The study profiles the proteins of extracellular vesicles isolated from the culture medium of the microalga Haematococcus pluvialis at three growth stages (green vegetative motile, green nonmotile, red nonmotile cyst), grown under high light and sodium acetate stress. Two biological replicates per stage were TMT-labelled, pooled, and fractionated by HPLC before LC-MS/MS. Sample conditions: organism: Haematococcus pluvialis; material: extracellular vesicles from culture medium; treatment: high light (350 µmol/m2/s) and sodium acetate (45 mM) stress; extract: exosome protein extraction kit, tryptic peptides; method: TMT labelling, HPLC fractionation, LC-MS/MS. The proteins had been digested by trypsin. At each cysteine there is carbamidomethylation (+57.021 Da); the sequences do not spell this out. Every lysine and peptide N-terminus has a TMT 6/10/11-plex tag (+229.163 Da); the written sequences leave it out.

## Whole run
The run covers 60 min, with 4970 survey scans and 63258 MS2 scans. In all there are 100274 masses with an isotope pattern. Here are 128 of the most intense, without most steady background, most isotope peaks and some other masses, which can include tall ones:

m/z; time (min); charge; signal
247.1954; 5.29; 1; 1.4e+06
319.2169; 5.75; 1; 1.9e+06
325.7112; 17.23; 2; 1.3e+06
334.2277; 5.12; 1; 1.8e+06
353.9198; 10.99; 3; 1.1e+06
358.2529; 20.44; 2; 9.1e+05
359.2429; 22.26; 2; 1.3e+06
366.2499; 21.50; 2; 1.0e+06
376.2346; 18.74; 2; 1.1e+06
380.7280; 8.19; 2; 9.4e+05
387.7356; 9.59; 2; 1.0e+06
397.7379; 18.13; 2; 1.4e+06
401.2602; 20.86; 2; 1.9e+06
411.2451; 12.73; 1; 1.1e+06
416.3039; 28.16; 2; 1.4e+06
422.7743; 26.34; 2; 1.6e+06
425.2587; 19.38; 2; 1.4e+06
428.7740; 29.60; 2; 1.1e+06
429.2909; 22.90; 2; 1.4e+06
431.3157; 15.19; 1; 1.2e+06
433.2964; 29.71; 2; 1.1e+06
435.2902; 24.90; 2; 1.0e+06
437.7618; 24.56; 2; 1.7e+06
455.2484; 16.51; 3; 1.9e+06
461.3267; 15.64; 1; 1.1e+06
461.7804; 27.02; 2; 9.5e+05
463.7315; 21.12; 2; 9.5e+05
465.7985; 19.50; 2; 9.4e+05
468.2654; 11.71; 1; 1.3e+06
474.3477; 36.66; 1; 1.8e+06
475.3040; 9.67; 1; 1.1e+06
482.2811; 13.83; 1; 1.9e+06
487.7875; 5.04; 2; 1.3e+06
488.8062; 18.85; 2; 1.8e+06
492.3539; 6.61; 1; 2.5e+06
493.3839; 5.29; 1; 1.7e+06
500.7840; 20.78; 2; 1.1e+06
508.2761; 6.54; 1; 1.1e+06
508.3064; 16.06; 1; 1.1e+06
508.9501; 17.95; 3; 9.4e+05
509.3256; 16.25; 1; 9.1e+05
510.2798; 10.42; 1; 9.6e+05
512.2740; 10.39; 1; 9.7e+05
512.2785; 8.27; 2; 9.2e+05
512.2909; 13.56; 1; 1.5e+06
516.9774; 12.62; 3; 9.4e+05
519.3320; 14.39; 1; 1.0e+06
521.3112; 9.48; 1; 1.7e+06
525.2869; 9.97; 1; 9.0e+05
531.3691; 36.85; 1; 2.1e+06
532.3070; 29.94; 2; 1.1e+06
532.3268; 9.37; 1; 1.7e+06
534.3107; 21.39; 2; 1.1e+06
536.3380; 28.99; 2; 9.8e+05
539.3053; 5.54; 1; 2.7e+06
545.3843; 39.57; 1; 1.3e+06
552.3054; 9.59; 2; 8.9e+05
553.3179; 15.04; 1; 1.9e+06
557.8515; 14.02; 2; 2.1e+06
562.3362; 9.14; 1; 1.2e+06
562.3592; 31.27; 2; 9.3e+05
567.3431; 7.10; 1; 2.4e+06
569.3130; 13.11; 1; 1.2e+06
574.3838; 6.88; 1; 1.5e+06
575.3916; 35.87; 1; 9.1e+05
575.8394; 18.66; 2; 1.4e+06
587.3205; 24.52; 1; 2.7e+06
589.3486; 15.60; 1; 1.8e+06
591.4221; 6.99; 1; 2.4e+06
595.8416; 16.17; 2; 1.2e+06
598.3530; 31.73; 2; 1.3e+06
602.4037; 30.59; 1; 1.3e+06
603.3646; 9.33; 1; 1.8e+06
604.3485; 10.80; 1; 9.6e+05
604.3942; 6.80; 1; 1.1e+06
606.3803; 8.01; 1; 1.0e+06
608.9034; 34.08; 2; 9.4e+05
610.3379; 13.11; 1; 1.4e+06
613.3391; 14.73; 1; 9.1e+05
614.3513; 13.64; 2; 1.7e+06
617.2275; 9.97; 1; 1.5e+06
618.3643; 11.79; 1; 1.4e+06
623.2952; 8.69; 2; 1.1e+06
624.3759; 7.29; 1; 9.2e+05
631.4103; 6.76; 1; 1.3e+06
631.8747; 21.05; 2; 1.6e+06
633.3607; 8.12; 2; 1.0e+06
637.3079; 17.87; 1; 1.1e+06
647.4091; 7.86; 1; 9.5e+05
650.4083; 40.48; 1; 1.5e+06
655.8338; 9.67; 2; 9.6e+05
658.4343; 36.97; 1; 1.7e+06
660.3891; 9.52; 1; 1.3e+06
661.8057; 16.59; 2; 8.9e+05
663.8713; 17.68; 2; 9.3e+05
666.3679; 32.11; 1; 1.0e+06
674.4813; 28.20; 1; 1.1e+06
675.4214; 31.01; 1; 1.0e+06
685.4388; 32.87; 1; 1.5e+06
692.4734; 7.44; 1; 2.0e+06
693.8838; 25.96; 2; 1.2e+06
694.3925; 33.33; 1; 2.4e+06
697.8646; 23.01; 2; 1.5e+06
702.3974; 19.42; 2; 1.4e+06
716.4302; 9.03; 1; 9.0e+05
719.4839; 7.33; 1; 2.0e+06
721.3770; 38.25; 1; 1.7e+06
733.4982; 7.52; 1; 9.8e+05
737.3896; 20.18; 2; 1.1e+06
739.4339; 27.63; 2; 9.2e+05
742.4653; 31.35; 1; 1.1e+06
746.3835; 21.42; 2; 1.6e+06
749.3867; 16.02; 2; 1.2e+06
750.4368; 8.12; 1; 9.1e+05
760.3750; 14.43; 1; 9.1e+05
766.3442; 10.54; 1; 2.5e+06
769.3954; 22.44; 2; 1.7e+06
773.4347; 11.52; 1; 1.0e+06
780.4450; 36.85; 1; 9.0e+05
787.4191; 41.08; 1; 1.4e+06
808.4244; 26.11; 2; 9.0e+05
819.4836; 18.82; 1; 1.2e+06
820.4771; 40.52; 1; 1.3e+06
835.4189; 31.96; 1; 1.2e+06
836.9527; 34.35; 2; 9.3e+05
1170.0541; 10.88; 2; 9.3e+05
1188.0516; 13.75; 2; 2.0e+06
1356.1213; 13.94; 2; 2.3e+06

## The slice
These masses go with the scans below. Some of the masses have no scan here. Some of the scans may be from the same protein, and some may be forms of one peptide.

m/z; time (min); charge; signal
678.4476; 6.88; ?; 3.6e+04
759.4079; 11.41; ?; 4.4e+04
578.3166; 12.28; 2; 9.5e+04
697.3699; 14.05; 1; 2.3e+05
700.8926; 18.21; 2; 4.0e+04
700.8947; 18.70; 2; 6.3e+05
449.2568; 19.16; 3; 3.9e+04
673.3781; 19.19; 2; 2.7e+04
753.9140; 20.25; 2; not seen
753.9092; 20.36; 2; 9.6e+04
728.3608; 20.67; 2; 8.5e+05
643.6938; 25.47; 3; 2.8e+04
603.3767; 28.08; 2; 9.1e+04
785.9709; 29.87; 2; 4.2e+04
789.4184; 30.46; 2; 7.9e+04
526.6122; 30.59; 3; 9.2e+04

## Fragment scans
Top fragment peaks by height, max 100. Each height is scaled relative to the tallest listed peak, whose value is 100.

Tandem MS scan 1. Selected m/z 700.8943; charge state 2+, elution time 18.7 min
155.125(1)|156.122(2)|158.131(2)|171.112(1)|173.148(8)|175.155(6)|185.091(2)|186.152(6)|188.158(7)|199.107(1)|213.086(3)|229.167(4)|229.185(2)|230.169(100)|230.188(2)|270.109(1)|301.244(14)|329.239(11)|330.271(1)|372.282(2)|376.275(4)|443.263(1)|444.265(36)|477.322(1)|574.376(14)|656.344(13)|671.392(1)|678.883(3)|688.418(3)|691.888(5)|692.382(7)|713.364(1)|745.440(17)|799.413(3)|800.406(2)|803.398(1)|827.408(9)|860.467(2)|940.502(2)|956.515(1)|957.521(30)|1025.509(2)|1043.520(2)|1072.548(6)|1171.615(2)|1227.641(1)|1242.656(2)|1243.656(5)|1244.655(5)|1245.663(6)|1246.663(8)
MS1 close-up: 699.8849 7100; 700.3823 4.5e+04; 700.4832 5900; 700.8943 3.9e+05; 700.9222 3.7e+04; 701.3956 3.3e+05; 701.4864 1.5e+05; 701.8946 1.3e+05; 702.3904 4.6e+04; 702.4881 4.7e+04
Interpretation: VDPDGNPTK
Confidence in the match: very strong
Next best: none
From: Nucleolar protein 10 (HaLaN_16548, A0A699ZUG6, Haematococcus lacustris)
Labelled peaks: 171.112: internal PT-CO; 185.091: internal DP-CO; 199.107: internal PT; 213.086: internal DP; 230.169: cleaved tag; 270.109: internal PDG; 301.244: a1; 329.239: b1; 376.275: y1; 444.265: b2; 477.322: y2; 574.376: y3; 656.344: b4; 671.392: y4-NH3; 688.418: y4; 691.888: precursor-H2O 2+; 692.382: precursor-NH3 2+; 713.364: b5; 745.440: y5; 799.413: a6; 827.408: b6; 860.467: y6; 957.521: y7; 1025.509: b8; 1072.548: y8

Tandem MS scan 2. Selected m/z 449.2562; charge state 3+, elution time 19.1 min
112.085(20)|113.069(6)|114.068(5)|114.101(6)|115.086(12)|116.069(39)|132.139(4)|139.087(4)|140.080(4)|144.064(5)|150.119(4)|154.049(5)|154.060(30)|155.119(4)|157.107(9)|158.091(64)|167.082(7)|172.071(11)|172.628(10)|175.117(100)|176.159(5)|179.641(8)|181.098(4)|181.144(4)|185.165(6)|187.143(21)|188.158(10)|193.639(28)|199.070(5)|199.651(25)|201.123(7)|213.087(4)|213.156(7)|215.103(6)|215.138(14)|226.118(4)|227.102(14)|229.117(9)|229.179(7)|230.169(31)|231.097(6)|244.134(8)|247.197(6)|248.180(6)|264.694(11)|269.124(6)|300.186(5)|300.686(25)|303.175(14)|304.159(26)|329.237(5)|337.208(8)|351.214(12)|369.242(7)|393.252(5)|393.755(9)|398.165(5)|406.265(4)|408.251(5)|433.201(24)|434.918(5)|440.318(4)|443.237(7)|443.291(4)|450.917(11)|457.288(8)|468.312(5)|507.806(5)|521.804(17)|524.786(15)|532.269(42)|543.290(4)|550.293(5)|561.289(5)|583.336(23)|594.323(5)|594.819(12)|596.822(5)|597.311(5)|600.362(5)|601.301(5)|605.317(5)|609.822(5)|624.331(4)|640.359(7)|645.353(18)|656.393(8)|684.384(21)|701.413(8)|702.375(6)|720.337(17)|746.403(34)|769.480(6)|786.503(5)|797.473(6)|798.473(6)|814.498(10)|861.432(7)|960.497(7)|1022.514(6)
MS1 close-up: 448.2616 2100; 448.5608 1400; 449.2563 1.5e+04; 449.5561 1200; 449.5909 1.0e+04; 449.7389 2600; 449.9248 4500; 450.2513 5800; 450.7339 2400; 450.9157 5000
Interpretation: RVDTLVEER
Confidence in the match: very strong
Next best: none
From: CARD domain-containing protein (HaLaN_31745, A0A6A0AIG1, Haematococcus lacustris)
Labelled peaks: 112.085: Imm-R-NH3; 157.107: y1-H2O; 158.091: y1-NH3; 175.117: y1; 187.143: internal TL-CO; 193.639: b1 2+; 201.123: internal VE-CO; 215.103: internal VD; 215.138: internal TL; 229.117: internal VE; 230.169: cleaved tag; 300.686: b3 2+; 304.159: y2; 351.214: b4 2+; 433.201: y3; 457.288: b6 2+; 468.312: b2-NH3; 521.804: b7 2+; 532.269: y4; 583.336: b3-NH3; 600.362: b3; 645.353: y5; 684.384: b4-NH3; 701.413: b4; 746.403: y6; 786.503: a5; 797.473: b5-NH3; 798.473: b5-NH3 isotope; 814.498: b5; 861.432: y7; 960.497: y8

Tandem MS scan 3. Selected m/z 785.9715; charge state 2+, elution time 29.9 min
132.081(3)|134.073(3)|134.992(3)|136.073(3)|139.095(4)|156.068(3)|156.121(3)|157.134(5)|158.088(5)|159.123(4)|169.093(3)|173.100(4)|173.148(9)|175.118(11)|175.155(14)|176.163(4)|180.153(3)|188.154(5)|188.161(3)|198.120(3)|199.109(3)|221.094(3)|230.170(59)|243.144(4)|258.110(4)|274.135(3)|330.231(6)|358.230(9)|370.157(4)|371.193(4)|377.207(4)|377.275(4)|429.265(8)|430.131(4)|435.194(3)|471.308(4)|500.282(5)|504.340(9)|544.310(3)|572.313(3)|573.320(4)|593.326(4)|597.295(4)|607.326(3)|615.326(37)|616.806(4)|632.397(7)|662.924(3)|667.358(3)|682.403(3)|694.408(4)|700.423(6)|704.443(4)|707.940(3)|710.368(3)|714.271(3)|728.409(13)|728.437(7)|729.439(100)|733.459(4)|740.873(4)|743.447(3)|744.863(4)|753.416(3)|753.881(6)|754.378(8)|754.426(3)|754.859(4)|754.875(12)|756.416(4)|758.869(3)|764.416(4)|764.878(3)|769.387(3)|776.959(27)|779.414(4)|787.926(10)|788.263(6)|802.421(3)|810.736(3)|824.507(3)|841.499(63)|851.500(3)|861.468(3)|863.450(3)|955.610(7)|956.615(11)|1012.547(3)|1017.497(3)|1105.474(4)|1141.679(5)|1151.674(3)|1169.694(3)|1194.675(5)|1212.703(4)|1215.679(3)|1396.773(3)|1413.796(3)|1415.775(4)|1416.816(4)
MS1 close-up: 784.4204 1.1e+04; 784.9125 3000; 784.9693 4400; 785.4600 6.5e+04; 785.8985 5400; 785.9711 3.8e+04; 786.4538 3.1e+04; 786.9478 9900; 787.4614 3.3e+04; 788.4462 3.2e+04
Interpretation: QAADLIPQQK at M+1
Confidence in the match: very strong
Next best: none
From: AP-2 complex subunit alpha (HaLaN_05926, A0A699YVS4, Haematococcus lacustris)
Labelled peaks: 230.170: cleaved tag; 258.110: internal AAD; 330.231: a1; 358.230: b1; 371.193: internal AADL; 429.265: b2; 504.340: y2; 615.326: b4; 632.397: y3; 700.423: a5; 728.409: b5; 729.439: y4; 776.959: precursor-NH3 2+; 841.499: b6; 955.610: y6; 956.615: y6 isotope; 1141.679: y8; 1194.675: b9; 1212.703: y9

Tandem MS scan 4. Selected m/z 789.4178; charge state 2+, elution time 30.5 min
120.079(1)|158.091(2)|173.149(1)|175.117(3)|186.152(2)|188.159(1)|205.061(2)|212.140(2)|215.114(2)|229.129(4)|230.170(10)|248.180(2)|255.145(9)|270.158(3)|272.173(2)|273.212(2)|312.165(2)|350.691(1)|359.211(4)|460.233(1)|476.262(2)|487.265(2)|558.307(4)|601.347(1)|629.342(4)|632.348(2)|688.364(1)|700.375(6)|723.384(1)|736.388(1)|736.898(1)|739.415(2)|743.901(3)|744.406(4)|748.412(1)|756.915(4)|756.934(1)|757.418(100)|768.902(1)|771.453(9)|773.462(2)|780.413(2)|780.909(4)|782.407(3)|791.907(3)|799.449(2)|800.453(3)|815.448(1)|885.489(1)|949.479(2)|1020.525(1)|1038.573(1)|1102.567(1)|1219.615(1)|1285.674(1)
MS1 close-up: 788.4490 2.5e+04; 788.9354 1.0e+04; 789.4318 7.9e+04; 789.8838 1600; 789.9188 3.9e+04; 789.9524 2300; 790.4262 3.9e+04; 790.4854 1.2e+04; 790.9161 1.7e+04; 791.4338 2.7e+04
Interpretation: EQAAAVM[+15.9949]GVFGPR
Confidence in the match: very strong
Next best: none
From: Sedoheptulose-1,7-bisphosphatase, chloroplastic (HaLaN_14227, A0A699Z7J8, Haematococcus lacustris)
Labelled peaks: 120.079: Imm-F; 158.091: y1-NH3; 175.117: y1; 230.170: cleaved tag; 255.145: y2-NH3; 272.173: y2; 312.165: y3-NH3; 359.211: b1; 476.262: y4; 487.265: b2; 558.307: b3; 601.347: a4; 629.342: b4; 632.348: y6; 700.375: b5; 757.418: precursor-CH4SO 2+; 771.453: a6; 780.413: precursor-H2O 2+; 780.909: precursor-NH3 2+; 782.407: b6-NH3; 799.449: b6; 885.489: y9-CH4SO; 949.479: y9; 1020.525: y10; 1038.573: b9-CH4SO; 1102.567: b9; 1219.615: y12

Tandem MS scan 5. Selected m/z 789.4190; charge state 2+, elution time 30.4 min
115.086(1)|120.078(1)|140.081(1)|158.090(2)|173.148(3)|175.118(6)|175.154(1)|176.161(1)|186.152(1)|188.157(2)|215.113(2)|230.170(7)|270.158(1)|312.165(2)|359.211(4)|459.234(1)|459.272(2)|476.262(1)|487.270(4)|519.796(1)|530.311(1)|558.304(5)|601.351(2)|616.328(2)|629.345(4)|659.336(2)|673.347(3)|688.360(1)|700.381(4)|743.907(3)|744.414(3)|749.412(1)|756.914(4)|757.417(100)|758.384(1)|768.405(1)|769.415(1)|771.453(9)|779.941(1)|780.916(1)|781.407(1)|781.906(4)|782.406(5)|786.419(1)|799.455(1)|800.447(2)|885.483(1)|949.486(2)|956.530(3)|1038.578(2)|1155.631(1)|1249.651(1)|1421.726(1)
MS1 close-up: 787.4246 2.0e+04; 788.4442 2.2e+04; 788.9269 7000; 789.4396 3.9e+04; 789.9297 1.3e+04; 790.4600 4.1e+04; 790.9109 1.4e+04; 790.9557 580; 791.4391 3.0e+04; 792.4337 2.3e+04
Same precursor as scan 4 and at about the same time. Recurring here: scan 4's b2, b3, b4, b5, b6, y1, y4 and y9.
Interpretation: EQAAAVM[+15.9949]GVFGPR
Confidence in the match: very strong
Next best: none
From: Sedoheptulose-1,7-bisphosphatase, chloroplastic (HaLaN_14227, A0A699Z7J8, Haematococcus lacustris)
Labelled peaks: 120.078: Imm-F; 158.090: y1-NH3; 175.118: y1; 230.170: cleaved tag; 312.165: y3-NH3; 359.211: b1; 459.234: y4-NH3; 459.272: a2; 476.262: y4; 487.270: b2; 530.311: a3; 558.304: b3; 601.351: a4; 629.345: b4; 700.381: b5; 757.417: precursor-CH4SO 2+; 771.453: a6; 780.916: precursor-NH3 2+; 799.455: b6; 949.486: y9; 956.530: y10-CH4SO; 1038.578: b9-CH4SO; 1155.631: y12-CH4SO; 1249.651: b10

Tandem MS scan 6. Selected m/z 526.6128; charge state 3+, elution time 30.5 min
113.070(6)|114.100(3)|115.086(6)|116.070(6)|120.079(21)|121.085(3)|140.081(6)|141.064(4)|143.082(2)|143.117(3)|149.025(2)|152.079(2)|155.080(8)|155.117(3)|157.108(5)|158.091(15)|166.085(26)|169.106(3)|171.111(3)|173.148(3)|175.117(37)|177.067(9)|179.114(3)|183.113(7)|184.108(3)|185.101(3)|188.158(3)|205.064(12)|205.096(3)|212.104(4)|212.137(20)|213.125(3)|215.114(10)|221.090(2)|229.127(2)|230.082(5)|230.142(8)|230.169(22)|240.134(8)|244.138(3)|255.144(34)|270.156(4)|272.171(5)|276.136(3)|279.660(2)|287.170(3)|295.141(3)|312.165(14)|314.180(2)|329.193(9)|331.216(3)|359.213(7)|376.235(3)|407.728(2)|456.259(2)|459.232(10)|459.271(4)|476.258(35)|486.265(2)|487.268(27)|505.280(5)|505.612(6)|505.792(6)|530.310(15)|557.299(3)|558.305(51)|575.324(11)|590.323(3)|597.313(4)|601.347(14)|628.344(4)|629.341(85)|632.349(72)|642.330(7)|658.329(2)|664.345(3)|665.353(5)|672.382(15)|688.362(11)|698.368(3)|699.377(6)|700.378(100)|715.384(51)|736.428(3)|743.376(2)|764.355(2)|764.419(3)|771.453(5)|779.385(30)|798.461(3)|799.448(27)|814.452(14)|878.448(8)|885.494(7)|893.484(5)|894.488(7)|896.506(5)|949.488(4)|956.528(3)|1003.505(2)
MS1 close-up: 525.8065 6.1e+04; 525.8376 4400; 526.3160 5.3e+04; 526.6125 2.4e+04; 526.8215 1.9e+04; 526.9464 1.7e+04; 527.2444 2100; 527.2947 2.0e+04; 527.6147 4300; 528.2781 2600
The same neutral mass as scan 4, at another charge and at about the same time. The peaks in common include scan 4's b4, b5, b6, y1, y2, y4, y6 and y9.
Interpretation: EQAAAVM[+15.9949]GVFGPR
Confidence in the match: very strong
Next best: none
From: Sedoheptulose-1,7-bisphosphatase, chloroplastic (HaLaN_14227, A0A699Z7J8, Haematococcus lacustris)
Labelled peaks: 115.086: internal AA-CO; 120.079: Imm-F; 143.082: internal AA; 143.117: internal AV-CO; 155.080: internal GP; 157.108: y1-H2O; 158.091: y1-NH3; 171.111: internal AV; 175.117: y1; 177.067: internal M[+15.9949]G-CO; 205.064: internal M[+15.9949]G; 205.096: internal FG; 230.169: cleaved tag; 255.144: y2-NH3; 272.171: y2; 312.165: y3-NH3; 329.193: y3; 331.216: a1; 359.213: b1; 459.232: y4-NH3; 459.271: a2; 476.258: y4; 487.268: b2; 505.280: precursor-CH4SO 3+; 505.612: precursor-CH4SO 3+ isotope; 530.310: a3; 558.305: b3; 575.324: y5; 601.347: a4; 629.341: b4; 632.349: y6; 672.382: a5; 700.378: b5; 715.384: y7-CH4SO; 771.453: a6; 779.385: y7; 799.448: b6; 814.452: y8-CH4SO; 878.448: y8; 885.494: y9-CH4SO; 949.488: y9; 956.528: y10-CH4SO; 1003.505: b8

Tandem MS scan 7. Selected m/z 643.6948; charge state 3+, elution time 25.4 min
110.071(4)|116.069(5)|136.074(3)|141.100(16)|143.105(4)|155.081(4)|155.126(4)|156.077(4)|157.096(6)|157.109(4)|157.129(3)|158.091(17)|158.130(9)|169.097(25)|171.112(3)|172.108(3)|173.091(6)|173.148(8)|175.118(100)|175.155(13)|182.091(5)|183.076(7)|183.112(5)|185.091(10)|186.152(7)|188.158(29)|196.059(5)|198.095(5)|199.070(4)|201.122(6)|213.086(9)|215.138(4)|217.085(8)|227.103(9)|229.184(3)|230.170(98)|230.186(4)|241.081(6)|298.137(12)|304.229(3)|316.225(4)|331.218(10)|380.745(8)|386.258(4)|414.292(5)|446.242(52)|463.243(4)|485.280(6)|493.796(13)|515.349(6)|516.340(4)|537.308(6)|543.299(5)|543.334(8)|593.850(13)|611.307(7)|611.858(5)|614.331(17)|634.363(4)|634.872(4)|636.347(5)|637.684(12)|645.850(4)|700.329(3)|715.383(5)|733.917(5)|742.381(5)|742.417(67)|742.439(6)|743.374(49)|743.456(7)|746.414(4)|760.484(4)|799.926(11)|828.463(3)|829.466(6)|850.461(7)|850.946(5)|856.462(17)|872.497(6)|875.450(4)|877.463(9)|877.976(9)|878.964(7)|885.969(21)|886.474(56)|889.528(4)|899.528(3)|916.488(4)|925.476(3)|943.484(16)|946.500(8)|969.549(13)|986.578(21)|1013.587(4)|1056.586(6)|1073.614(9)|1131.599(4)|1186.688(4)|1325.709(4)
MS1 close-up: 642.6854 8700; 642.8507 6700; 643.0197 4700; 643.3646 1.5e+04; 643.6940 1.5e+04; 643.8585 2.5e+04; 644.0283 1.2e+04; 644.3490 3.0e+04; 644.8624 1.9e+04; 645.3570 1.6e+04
Interpretation: TDPAELSPEEVKR
Confidence in the match: very strong
Next best: none
From: Formate tetrahyrofolate ligase (HaLaN_32056, A0A6A0AJ29, Haematococcus lacustris)
Labelled peaks: 141.100: internal PA-CO; 157.096: internal SP-CO; 157.109: y1-H2O; 158.091: y1-NH3; 169.097: internal PA; 175.118: y1; 183.112: internal LS-H2O; 185.091: internal SP; 201.122: internal LS; 213.086: internal DP; 227.103: internal PE; 230.170: cleaved tag; 298.137: internal PAE; 316.225: y3 2+; 331.218: b1; 380.745: y4 2+; 446.242: b2; 485.280: y6-NH3 2+; 493.796: y6 2+; 515.349: y2-NH3; 537.308: y7 2+; 543.299: b3; 593.850: y8 2+; 614.331: b4; 637.684: precursor-H2O 3+; 715.383: a5; 742.417: y11 2+; 743.374: b5; 743.456: y4-NH3; 760.484: y4; 799.926: y12 2+; 828.463: a6; 856.462: b6; 872.497: y5-NH3; 877.976: b12 2+; 889.528: y5; 925.476: b7-H2O; 943.484: b7; 969.549: y6-NH3; 986.578: y6; 1056.586: y7-NH3; 1073.614: y7; 1186.688: y8

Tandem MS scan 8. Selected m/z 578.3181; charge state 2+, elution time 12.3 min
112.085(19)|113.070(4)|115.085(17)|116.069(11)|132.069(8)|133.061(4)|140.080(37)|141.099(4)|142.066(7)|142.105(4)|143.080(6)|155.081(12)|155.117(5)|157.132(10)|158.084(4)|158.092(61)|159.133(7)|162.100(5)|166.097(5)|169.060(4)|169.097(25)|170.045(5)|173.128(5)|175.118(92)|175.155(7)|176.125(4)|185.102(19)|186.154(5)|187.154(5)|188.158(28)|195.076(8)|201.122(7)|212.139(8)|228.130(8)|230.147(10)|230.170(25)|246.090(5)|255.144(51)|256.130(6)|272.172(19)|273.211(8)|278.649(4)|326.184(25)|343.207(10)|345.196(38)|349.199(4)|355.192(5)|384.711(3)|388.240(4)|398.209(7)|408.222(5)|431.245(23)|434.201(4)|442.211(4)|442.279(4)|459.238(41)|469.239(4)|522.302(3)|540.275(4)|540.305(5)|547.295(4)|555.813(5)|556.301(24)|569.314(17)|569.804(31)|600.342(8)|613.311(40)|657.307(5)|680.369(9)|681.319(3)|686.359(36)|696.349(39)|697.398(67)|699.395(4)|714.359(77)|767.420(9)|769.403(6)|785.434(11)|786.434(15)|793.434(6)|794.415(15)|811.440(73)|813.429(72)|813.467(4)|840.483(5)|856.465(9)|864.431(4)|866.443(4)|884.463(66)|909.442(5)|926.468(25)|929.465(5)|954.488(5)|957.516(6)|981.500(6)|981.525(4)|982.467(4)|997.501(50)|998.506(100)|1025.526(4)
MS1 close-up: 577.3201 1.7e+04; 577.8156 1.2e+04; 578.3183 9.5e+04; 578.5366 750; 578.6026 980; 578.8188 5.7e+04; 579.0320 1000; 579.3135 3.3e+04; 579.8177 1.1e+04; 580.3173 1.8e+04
Interpretation: DNPGTVAPR
Confidence in the match: very strong
Next best: none
From: Uncharacterized protein (HaLaN_01703, A0A699YC90, Haematococcus lacustris)
Labelled peaks: 112.085: Imm-R-NH3; 155.081: internal PG; 158.092: y1-NH3; 169.097: internal AP; 173.128: internal TV-CO; 175.118: y1; 201.122: internal TV; 230.170: cleaved tag; 255.144: y2-NH3; 256.130: internal PGT; 272.172: y2; 326.184: y3-NH3; 343.207: y3; 345.196: b1; 349.199: y7 2+; 431.245: a2; 442.211: b2-NH3; 442.279: y4; 459.238: b2; 569.314: precursor-H2O 2+; 569.804: precursor-NH3 2+; 600.342: y6; 613.311: b4; 680.369: y7-NH3; 696.349: b5-H2O; 697.398: y7; 714.359: b5; 785.434: a6; 793.434: y8-H2O; 794.415: y8-NH3; 811.440: y8; 813.429: b6; 856.465: a7; 866.443: b7-H2O; 884.463: b7; 981.525: b8

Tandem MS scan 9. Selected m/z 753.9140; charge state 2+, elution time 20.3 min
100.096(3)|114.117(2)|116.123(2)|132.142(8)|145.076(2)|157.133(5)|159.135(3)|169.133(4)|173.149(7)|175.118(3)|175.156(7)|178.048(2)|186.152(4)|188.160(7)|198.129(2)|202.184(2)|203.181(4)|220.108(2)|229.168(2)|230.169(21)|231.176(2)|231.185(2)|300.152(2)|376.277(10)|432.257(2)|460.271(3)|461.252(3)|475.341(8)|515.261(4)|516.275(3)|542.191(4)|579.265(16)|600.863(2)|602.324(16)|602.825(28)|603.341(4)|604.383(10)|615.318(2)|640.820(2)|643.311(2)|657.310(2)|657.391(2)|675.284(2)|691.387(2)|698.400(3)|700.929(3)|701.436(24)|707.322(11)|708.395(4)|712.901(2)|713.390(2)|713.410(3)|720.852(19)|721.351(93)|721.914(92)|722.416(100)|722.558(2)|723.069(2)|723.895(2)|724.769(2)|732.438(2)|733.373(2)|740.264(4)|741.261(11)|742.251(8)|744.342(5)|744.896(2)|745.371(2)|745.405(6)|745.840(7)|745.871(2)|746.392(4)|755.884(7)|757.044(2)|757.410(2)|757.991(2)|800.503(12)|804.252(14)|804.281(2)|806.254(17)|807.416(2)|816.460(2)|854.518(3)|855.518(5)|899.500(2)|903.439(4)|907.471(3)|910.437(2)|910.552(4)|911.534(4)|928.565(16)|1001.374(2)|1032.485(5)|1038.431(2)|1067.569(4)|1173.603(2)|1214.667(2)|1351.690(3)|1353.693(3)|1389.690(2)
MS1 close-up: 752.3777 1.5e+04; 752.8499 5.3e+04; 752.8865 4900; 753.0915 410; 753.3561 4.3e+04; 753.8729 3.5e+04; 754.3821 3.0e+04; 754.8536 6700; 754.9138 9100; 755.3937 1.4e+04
Interpretation: SM[+15.9949]DQPVEVK
Confidence in the match: strong
Next best: none
From: Carbohydrate transporter (HaLaN_27038, A0A6A0A7S3, Haematococcus lacustris)
Labelled peaks: 230.169: cleaved tag; 376.277: y1; 475.341: y2; 515.261: b3-CH4SO; 579.265: b3; 604.383: y3; 707.322: b4; 721.914: precursor-CH4SO 2+; 722.416: precursor-CH4SO 2+ isotope; 744.896: precursor-H2O 2+; 745.405: precursor-NH3 2+; 800.503: y5; 903.439: b6; 910.552: y6-H2O; 911.534: y6-NH3; 928.565: y6; 1032.485: b7; 1173.603: y8-NH3

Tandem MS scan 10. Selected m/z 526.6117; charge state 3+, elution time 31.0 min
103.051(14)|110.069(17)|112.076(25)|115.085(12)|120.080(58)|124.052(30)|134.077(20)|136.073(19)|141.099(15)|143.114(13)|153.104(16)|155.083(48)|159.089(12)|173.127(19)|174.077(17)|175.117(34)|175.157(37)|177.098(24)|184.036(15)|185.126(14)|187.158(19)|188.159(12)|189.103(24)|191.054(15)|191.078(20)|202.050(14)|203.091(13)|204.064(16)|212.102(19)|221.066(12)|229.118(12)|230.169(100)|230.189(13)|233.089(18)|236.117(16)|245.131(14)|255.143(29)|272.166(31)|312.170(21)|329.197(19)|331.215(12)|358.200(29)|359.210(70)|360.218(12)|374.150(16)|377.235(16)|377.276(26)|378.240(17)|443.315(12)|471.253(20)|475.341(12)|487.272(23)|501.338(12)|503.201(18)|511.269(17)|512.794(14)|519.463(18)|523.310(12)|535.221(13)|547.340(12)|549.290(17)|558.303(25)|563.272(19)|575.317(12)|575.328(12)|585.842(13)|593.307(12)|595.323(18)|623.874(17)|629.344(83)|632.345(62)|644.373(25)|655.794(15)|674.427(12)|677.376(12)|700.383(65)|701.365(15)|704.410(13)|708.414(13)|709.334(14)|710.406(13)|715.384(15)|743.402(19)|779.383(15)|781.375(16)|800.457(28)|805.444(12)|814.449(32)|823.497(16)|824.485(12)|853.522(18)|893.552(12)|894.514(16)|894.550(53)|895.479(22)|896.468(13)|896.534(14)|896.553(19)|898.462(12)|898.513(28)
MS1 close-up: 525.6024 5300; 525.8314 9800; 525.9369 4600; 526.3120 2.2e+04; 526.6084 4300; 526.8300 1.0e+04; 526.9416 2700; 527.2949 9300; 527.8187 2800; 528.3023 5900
Same precursor as scan 6. Recurring here: that scan's b3, b4, b5, y1, y3, y5, y6 and y7.
Interpretation: EQAAAVM[+15.9949]GVFGPR
Confidence in the match: very strong
Next best: none
From: Sedoheptulose-1,7-bisphosphatase, chloroplastic (HaLaN_14227, A0A699Z7J8, Haematococcus lacustris)
Labelled peaks: 120.080: Imm-F; 175.117: y1; 230.169: cleaved tag; 255.143: y2-NH3; 312.170: y3-NH3; 329.197: y3; 331.215: a1; 359.210: b1; 487.272: b2; 558.303: b3; 575.328: y5; 629.344: b4; 632.345: y6; 700.383: b5; 715.384: y7-CH4SO; 779.383: y7; 814.449: y8-CH4SO

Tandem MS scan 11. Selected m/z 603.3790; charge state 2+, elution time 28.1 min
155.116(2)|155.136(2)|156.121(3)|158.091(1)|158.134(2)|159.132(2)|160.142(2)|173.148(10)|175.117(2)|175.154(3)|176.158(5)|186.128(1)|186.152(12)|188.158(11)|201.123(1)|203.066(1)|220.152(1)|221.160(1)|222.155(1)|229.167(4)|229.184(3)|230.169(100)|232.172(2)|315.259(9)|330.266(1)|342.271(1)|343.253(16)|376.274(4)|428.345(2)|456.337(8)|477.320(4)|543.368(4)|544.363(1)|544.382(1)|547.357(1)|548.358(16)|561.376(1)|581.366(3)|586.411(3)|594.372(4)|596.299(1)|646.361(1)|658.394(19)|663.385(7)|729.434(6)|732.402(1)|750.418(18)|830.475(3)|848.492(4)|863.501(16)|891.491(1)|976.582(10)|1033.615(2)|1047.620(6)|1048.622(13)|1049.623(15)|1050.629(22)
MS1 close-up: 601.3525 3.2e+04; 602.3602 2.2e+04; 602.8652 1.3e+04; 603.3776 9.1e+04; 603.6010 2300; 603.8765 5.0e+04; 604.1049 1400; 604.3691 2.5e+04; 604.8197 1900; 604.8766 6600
Interpretation: LISDATK
Confidence in the match: very strong
Next best: none
From: Prohibitin (HaLaN_05665, A0A699YM10, Haematococcus lacustris)
Labelled peaks: 230.169: cleaved tag; 315.259: a1; 343.253: b1; 376.274: y1; 428.345: a2; 456.337: b2; 477.320: y2; 543.368: b3; 548.358: y3; 594.372: precursor-H2O 2+; 646.361: y4-NH3; 658.394: b4; 663.385: y4; 729.434: b5; 732.402: y5-H2O; 750.418: y5; 830.475: b6; 863.501: y6

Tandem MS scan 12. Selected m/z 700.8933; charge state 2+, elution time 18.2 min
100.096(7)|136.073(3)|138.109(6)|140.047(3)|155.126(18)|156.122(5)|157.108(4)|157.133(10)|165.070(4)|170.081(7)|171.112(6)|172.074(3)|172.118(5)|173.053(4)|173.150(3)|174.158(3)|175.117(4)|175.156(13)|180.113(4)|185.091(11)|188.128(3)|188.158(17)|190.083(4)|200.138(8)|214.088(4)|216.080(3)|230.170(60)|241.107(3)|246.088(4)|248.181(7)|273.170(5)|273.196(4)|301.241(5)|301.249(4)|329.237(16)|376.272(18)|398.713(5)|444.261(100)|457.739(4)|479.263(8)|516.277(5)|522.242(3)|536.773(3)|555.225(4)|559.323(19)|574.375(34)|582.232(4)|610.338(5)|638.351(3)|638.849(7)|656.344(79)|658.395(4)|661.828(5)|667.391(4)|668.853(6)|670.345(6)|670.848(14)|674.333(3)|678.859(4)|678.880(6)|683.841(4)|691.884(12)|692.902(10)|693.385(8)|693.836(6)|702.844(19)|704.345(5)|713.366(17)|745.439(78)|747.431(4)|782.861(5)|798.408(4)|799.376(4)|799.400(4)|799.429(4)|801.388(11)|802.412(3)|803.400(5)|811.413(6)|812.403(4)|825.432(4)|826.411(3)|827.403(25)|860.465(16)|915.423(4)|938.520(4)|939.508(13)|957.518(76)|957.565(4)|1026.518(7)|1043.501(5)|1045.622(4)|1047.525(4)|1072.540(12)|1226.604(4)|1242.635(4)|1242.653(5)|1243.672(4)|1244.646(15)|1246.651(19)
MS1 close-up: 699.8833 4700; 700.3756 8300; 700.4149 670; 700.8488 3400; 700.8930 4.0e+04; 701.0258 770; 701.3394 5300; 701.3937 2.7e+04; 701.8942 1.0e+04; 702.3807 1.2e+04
Same precursor as scan 1 and at about the same time. Recurring here: scan 1's b5, b6, y1, y3, y5, y6, y7 and y8.
Interpretation: VDPDGNPTK
Confidence in the match: very strong
Next best: none
From: Nucleolar protein 10 (HaLaN_16548, A0A699ZUG6, Haematococcus lacustris)
Labelled peaks: 230.170: cleaved tag; 301.241: a1; 329.237: b1; 376.272: y1; 444.261: b2; 479.263: y7 2+; 536.773: y8 2+; 574.375: y3; 656.344: b4; 691.884: precursor-H2O 2+; 713.366: b5; 745.439: y5; 827.403: b6; 860.465: y6; 939.508: y7-H2O; 957.518: y7; 1072.540: y8

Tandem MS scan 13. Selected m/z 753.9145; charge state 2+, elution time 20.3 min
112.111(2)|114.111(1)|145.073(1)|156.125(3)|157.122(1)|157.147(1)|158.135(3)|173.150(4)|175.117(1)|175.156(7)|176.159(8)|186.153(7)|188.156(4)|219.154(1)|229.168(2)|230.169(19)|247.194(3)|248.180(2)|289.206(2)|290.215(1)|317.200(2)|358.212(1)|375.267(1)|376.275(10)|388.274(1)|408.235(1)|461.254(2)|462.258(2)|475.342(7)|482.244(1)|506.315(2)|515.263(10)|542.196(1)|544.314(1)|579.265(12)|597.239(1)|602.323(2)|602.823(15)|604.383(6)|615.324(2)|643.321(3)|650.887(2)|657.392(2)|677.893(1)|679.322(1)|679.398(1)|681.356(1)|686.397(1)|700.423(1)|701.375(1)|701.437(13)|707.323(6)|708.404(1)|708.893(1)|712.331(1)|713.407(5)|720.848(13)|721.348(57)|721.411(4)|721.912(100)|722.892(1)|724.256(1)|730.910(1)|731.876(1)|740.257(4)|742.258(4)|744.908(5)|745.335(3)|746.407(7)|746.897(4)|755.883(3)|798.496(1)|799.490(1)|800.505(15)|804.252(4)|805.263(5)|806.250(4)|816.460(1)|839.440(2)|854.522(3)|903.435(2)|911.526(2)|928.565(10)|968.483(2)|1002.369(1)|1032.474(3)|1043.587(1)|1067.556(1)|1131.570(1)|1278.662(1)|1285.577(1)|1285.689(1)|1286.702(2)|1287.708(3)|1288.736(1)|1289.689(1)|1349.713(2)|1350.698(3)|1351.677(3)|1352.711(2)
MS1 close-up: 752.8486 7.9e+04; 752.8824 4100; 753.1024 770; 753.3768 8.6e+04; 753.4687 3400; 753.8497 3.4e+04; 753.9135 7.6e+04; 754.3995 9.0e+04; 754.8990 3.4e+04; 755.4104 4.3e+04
Same precursor as scan 9 and at about the same time. Shared peaks include that scan's b4, b6, b7, y1, y2, y3, y5 and y6.
Interpretation: SM[+15.9949]DQPVEVK
Confidence in the match: very strong
Next best: none
From: Carbohydrate transporter (HaLaN_27038, A0A6A0A7S3, Haematococcus lacustris)
Labelled peaks: 230.169: cleaved tag; 289.206: a1; 317.200: b1; 376.275: y1; 475.342: y2; 515.263: b3-CH4SO; 579.265: b3; 604.383: y3; 643.321: b4-CH4SO; 679.322: a4; 707.323: b4; 721.912: precursor-CH4SO 2+; 744.908: precursor-H2O 2+; 800.505: y5; 839.440: b6-CH4SO; 903.435: b6; 911.526: y6-NH3; 928.565: y6; 968.483: b7-CH4SO; 1032.474: b7; 1043.587: y7; 1067.556: b8-CH4SO; 1131.570: b8

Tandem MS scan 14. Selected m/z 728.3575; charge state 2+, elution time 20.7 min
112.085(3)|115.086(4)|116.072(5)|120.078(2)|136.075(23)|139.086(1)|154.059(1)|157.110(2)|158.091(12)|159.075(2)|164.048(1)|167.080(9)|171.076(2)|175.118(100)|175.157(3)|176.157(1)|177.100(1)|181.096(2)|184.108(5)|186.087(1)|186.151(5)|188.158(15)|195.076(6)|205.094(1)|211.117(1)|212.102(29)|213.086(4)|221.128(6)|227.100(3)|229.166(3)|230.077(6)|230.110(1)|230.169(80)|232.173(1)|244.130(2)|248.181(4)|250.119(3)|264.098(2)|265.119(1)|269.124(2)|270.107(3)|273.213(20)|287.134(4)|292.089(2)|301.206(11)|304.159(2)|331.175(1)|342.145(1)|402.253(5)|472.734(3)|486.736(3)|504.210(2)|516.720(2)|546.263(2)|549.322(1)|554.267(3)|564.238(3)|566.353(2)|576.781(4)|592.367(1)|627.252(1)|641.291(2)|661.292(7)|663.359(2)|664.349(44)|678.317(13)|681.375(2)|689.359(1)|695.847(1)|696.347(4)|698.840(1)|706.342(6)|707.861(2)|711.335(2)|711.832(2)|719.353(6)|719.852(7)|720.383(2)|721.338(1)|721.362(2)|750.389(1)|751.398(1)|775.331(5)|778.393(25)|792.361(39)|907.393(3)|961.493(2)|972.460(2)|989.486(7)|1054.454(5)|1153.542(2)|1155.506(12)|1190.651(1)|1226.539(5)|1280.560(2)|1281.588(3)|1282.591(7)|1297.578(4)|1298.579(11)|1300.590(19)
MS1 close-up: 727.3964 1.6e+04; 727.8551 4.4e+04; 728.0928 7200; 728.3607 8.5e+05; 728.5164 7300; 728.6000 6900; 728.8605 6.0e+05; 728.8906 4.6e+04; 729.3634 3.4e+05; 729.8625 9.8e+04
Interpretation: ATFDNPNYER
Confidence in the match: very strong
Next best: none
From: Sedoheptulose-1,7-bisphosphatase, chloroplastic (HaLaN_14227, A0A699Z7J8, Haematococcus lacustris)
Labelled peaks: 112.085: Imm-R-NH3; 120.078: Imm-F; 136.075: Imm-Y; 158.091: y1-NH3; 175.118: y1; 184.108: internal NP-CO; 212.102: internal NP; 230.077: internal DN; 230.169: cleaved tag; 273.213: a1; 287.134: y2-NH3; 301.206: b1; 304.159: y2; 402.253: b2; 504.210: internal PNYE; 549.322: b3; 564.238: y4-NH3; 661.292: y5-NH3; 664.349: b4; 678.317: y5; 719.353: precursor-H2O 2+; 719.852: precursor-H2O 2+ isotope; 775.331: y6-NH3; 778.393: b5; 792.361: y6; 907.393: y7; 961.493: a7; 972.460: b7-NH3; 989.486: b7; 1054.454: y8; 1155.506: y9; 1281.588: b9

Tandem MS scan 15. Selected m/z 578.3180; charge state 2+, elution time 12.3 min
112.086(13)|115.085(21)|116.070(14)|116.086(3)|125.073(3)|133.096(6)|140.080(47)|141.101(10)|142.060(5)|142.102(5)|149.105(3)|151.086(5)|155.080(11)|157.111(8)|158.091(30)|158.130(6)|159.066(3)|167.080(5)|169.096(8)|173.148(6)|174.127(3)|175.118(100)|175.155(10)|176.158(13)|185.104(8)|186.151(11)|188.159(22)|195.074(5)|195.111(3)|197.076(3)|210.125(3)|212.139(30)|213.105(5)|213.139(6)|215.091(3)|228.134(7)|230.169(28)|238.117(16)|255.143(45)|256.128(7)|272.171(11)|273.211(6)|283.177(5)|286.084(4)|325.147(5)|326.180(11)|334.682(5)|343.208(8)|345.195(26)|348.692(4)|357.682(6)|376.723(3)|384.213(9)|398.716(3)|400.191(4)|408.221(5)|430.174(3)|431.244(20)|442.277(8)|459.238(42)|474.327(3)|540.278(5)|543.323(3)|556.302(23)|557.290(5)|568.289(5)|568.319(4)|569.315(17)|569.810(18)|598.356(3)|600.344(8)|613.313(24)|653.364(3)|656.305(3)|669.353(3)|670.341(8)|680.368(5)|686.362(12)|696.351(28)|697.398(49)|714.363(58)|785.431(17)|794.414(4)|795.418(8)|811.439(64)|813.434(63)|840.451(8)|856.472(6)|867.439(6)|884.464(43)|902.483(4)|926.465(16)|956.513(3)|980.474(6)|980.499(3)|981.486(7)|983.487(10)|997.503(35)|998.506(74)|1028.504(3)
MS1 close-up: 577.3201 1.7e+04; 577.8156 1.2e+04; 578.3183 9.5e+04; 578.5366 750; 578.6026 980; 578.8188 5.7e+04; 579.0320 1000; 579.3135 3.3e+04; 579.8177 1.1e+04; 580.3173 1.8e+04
The same precursor as scan 8 and at about the same time. Recurring here: scan 8's b7, y1, y2, y3, y4, y6, y7 and y8.
Interpretation: DNPGTVAPR
Confidence in the match: very strong
Next best: none
From: Uncharacterized protein (HaLaN_01703, A0A699YC90, Haematococcus lacustris)
Labelled peaks: 112.086: Imm-R-NH3; 141.101: internal AP-CO; 155.080: internal PG; 158.091: y1-NH3; 169.096: internal AP; 175.118: y1; 230.169: cleaved tag; 238.117: internal PGT-H2O; 255.143: y2-NH3; 256.128: internal PGT; 272.171: y2; 326.180: y3-NH3; 343.208: y3; 345.195: b1; 431.244: a2; 442.277: y4; 459.238: b2; 543.323: y5; 569.315: precursor-H2O 2+; 569.810: precursor-NH3 2+; 600.344: y6; 613.313: b4; 680.368: y7-NH3; 686.362: a5; 696.351: b5-H2O; 697.398: y7; 714.363: b5; 785.431: a6; 794.414: y8-NH3; 795.418: b6-H2O; 811.439: y8; 813.434: b6; 856.472: a7; 867.439: b7-NH3; 884.464: b7

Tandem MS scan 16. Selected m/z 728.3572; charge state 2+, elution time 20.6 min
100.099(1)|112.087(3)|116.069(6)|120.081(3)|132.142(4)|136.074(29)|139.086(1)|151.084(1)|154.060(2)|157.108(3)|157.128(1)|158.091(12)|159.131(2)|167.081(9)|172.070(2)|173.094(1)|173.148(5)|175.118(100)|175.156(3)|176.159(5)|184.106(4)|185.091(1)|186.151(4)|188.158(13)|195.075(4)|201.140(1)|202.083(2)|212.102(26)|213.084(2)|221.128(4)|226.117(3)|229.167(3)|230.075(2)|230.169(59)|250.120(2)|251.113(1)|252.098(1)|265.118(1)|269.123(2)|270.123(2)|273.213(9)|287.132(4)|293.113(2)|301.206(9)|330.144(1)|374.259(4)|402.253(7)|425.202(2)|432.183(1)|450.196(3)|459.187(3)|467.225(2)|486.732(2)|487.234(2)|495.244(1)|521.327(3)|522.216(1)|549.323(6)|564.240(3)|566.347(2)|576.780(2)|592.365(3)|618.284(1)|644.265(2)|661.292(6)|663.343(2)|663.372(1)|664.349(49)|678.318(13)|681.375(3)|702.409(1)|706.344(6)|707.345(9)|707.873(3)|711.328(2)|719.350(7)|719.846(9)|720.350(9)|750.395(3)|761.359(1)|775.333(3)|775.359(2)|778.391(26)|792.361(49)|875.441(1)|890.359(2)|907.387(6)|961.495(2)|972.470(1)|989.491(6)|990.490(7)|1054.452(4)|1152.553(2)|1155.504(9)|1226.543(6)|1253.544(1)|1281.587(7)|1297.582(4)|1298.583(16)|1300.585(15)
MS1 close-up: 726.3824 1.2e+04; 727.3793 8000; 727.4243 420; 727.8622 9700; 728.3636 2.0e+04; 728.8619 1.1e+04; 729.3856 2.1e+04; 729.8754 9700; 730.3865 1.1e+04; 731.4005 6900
The same precursor as scan 14 and at about the same time. Shared peaks include scan 14's b7, b9, y1, y5, y6, y7, y8 and y9.
Interpretation: ATFDNPNYER
Confidence in the match: very strong
Next best: none
From: Sedoheptulose-1,7-bisphosphatase, chloroplastic (HaLaN_14227, A0A699Z7J8, Haematococcus lacustris)
Labelled peaks: 112.087: Imm-R-NH3; 120.081: Imm-F; 136.074: Imm-Y; 157.108: y1-H2O; 158.091: y1-NH3; 175.118: y1; 184.106: internal NP-CO; 202.083: internal DN-CO; 212.102: internal NP; 230.075: internal DN; 230.169: cleaved tag; 265.118: internal YE-CO; 273.213: a1; 287.132: y2-NH3; 293.113: internal YE; 301.206: b1; 374.259: a2; 402.253: b2; 450.196: y3-NH3; 467.225: y3; 521.327: a3; 549.323: b3; 564.240: y4-NH3; 661.292: y5-NH3; 664.349: b4; 678.318: y5; 719.350: precursor-H2O 2+; 719.846: precursor-NH3 2+; 720.350: precursor-NH3 2+ isotope; 750.395: a5; 761.359: b5-NH3; 775.333: y6-NH3; 778.391: b5; 792.361: y6; 875.441: b6; 890.359: y7-NH3; 907.387: y7; 961.495: a7; 972.470: b7-NH3; 989.491: b7; 990.490: b7 isotope; 1054.452: y8; 1152.553: b8; 1155.504: y9; 1281.587: b9

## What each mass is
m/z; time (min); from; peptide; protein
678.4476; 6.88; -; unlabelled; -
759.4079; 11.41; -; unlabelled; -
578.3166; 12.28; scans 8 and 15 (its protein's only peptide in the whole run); DNPGTVAPR; Uncharacterized protein (A0A699YC90) (rests on one peptide)
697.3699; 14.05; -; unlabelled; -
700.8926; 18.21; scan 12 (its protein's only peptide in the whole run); VDPDGNPTK; Nucleolar protein 10 (A0A699ZUG6) (rests on one peptide)
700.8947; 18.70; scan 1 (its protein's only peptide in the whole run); VDPDGNPTK; Nucleolar protein 10 (A0A699ZUG6) (rests on one peptide)
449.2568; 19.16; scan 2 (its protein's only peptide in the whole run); RVDTLVEER; CARD domain-containing protein (A0A6A0AIG1) (rests on one peptide)
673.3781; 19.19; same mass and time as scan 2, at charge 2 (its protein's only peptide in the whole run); RVDTLVEER; CARD domain-containing protein (A0A6A0AIG1) (rests on one peptide)
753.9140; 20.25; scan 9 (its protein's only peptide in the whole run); SM[+15.9949]DQPVEVK; Carbohydrate transporter (A0A6A0A7S3) (rests on one peptide)
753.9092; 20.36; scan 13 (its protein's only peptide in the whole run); SM[+15.9949]DQPVEVK; Carbohydrate transporter (A0A6A0A7S3) (rests on one peptide)
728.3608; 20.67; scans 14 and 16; ATFDNPNYER; Sedoheptulose-1,7-bisphosphatase, chloroplastic (A0A699Z7J8)
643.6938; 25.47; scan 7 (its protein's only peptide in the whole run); TDPAELSPEEVKR; Formate tetrahyrofolate ligase (A0A6A0AJ29) (rests on one peptide)
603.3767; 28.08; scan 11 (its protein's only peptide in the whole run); LISDATK; Prohibitin (A0A699YM10) (rests on one peptide)
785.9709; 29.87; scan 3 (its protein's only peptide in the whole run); QAADLIPQQK at M+1; AP-2 complex subunit alpha (A0A699YVS4) (rests on one peptide)
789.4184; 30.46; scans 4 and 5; EQAAAVM[+15.9949]GVFGPR; Sedoheptulose-1,7-bisphosphatase, chloroplastic (A0A699Z7J8)
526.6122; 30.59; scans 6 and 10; EQAAAVM[+15.9949]GVFGPR; Sedoheptulose-1,7-bisphosphatase, chloroplastic (A0A699Z7J8)

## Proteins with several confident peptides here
- Scans 4, 5, 6, 10, 14 and 16: 2 peptides of Sedoheptulose-1,7-bisphosphatase, chloroplastic (HaLaN_14227, A0A699Z7J8, Haematococcus lacustris). These scans cover residues 118-130 and 176-185 of its 300 residues.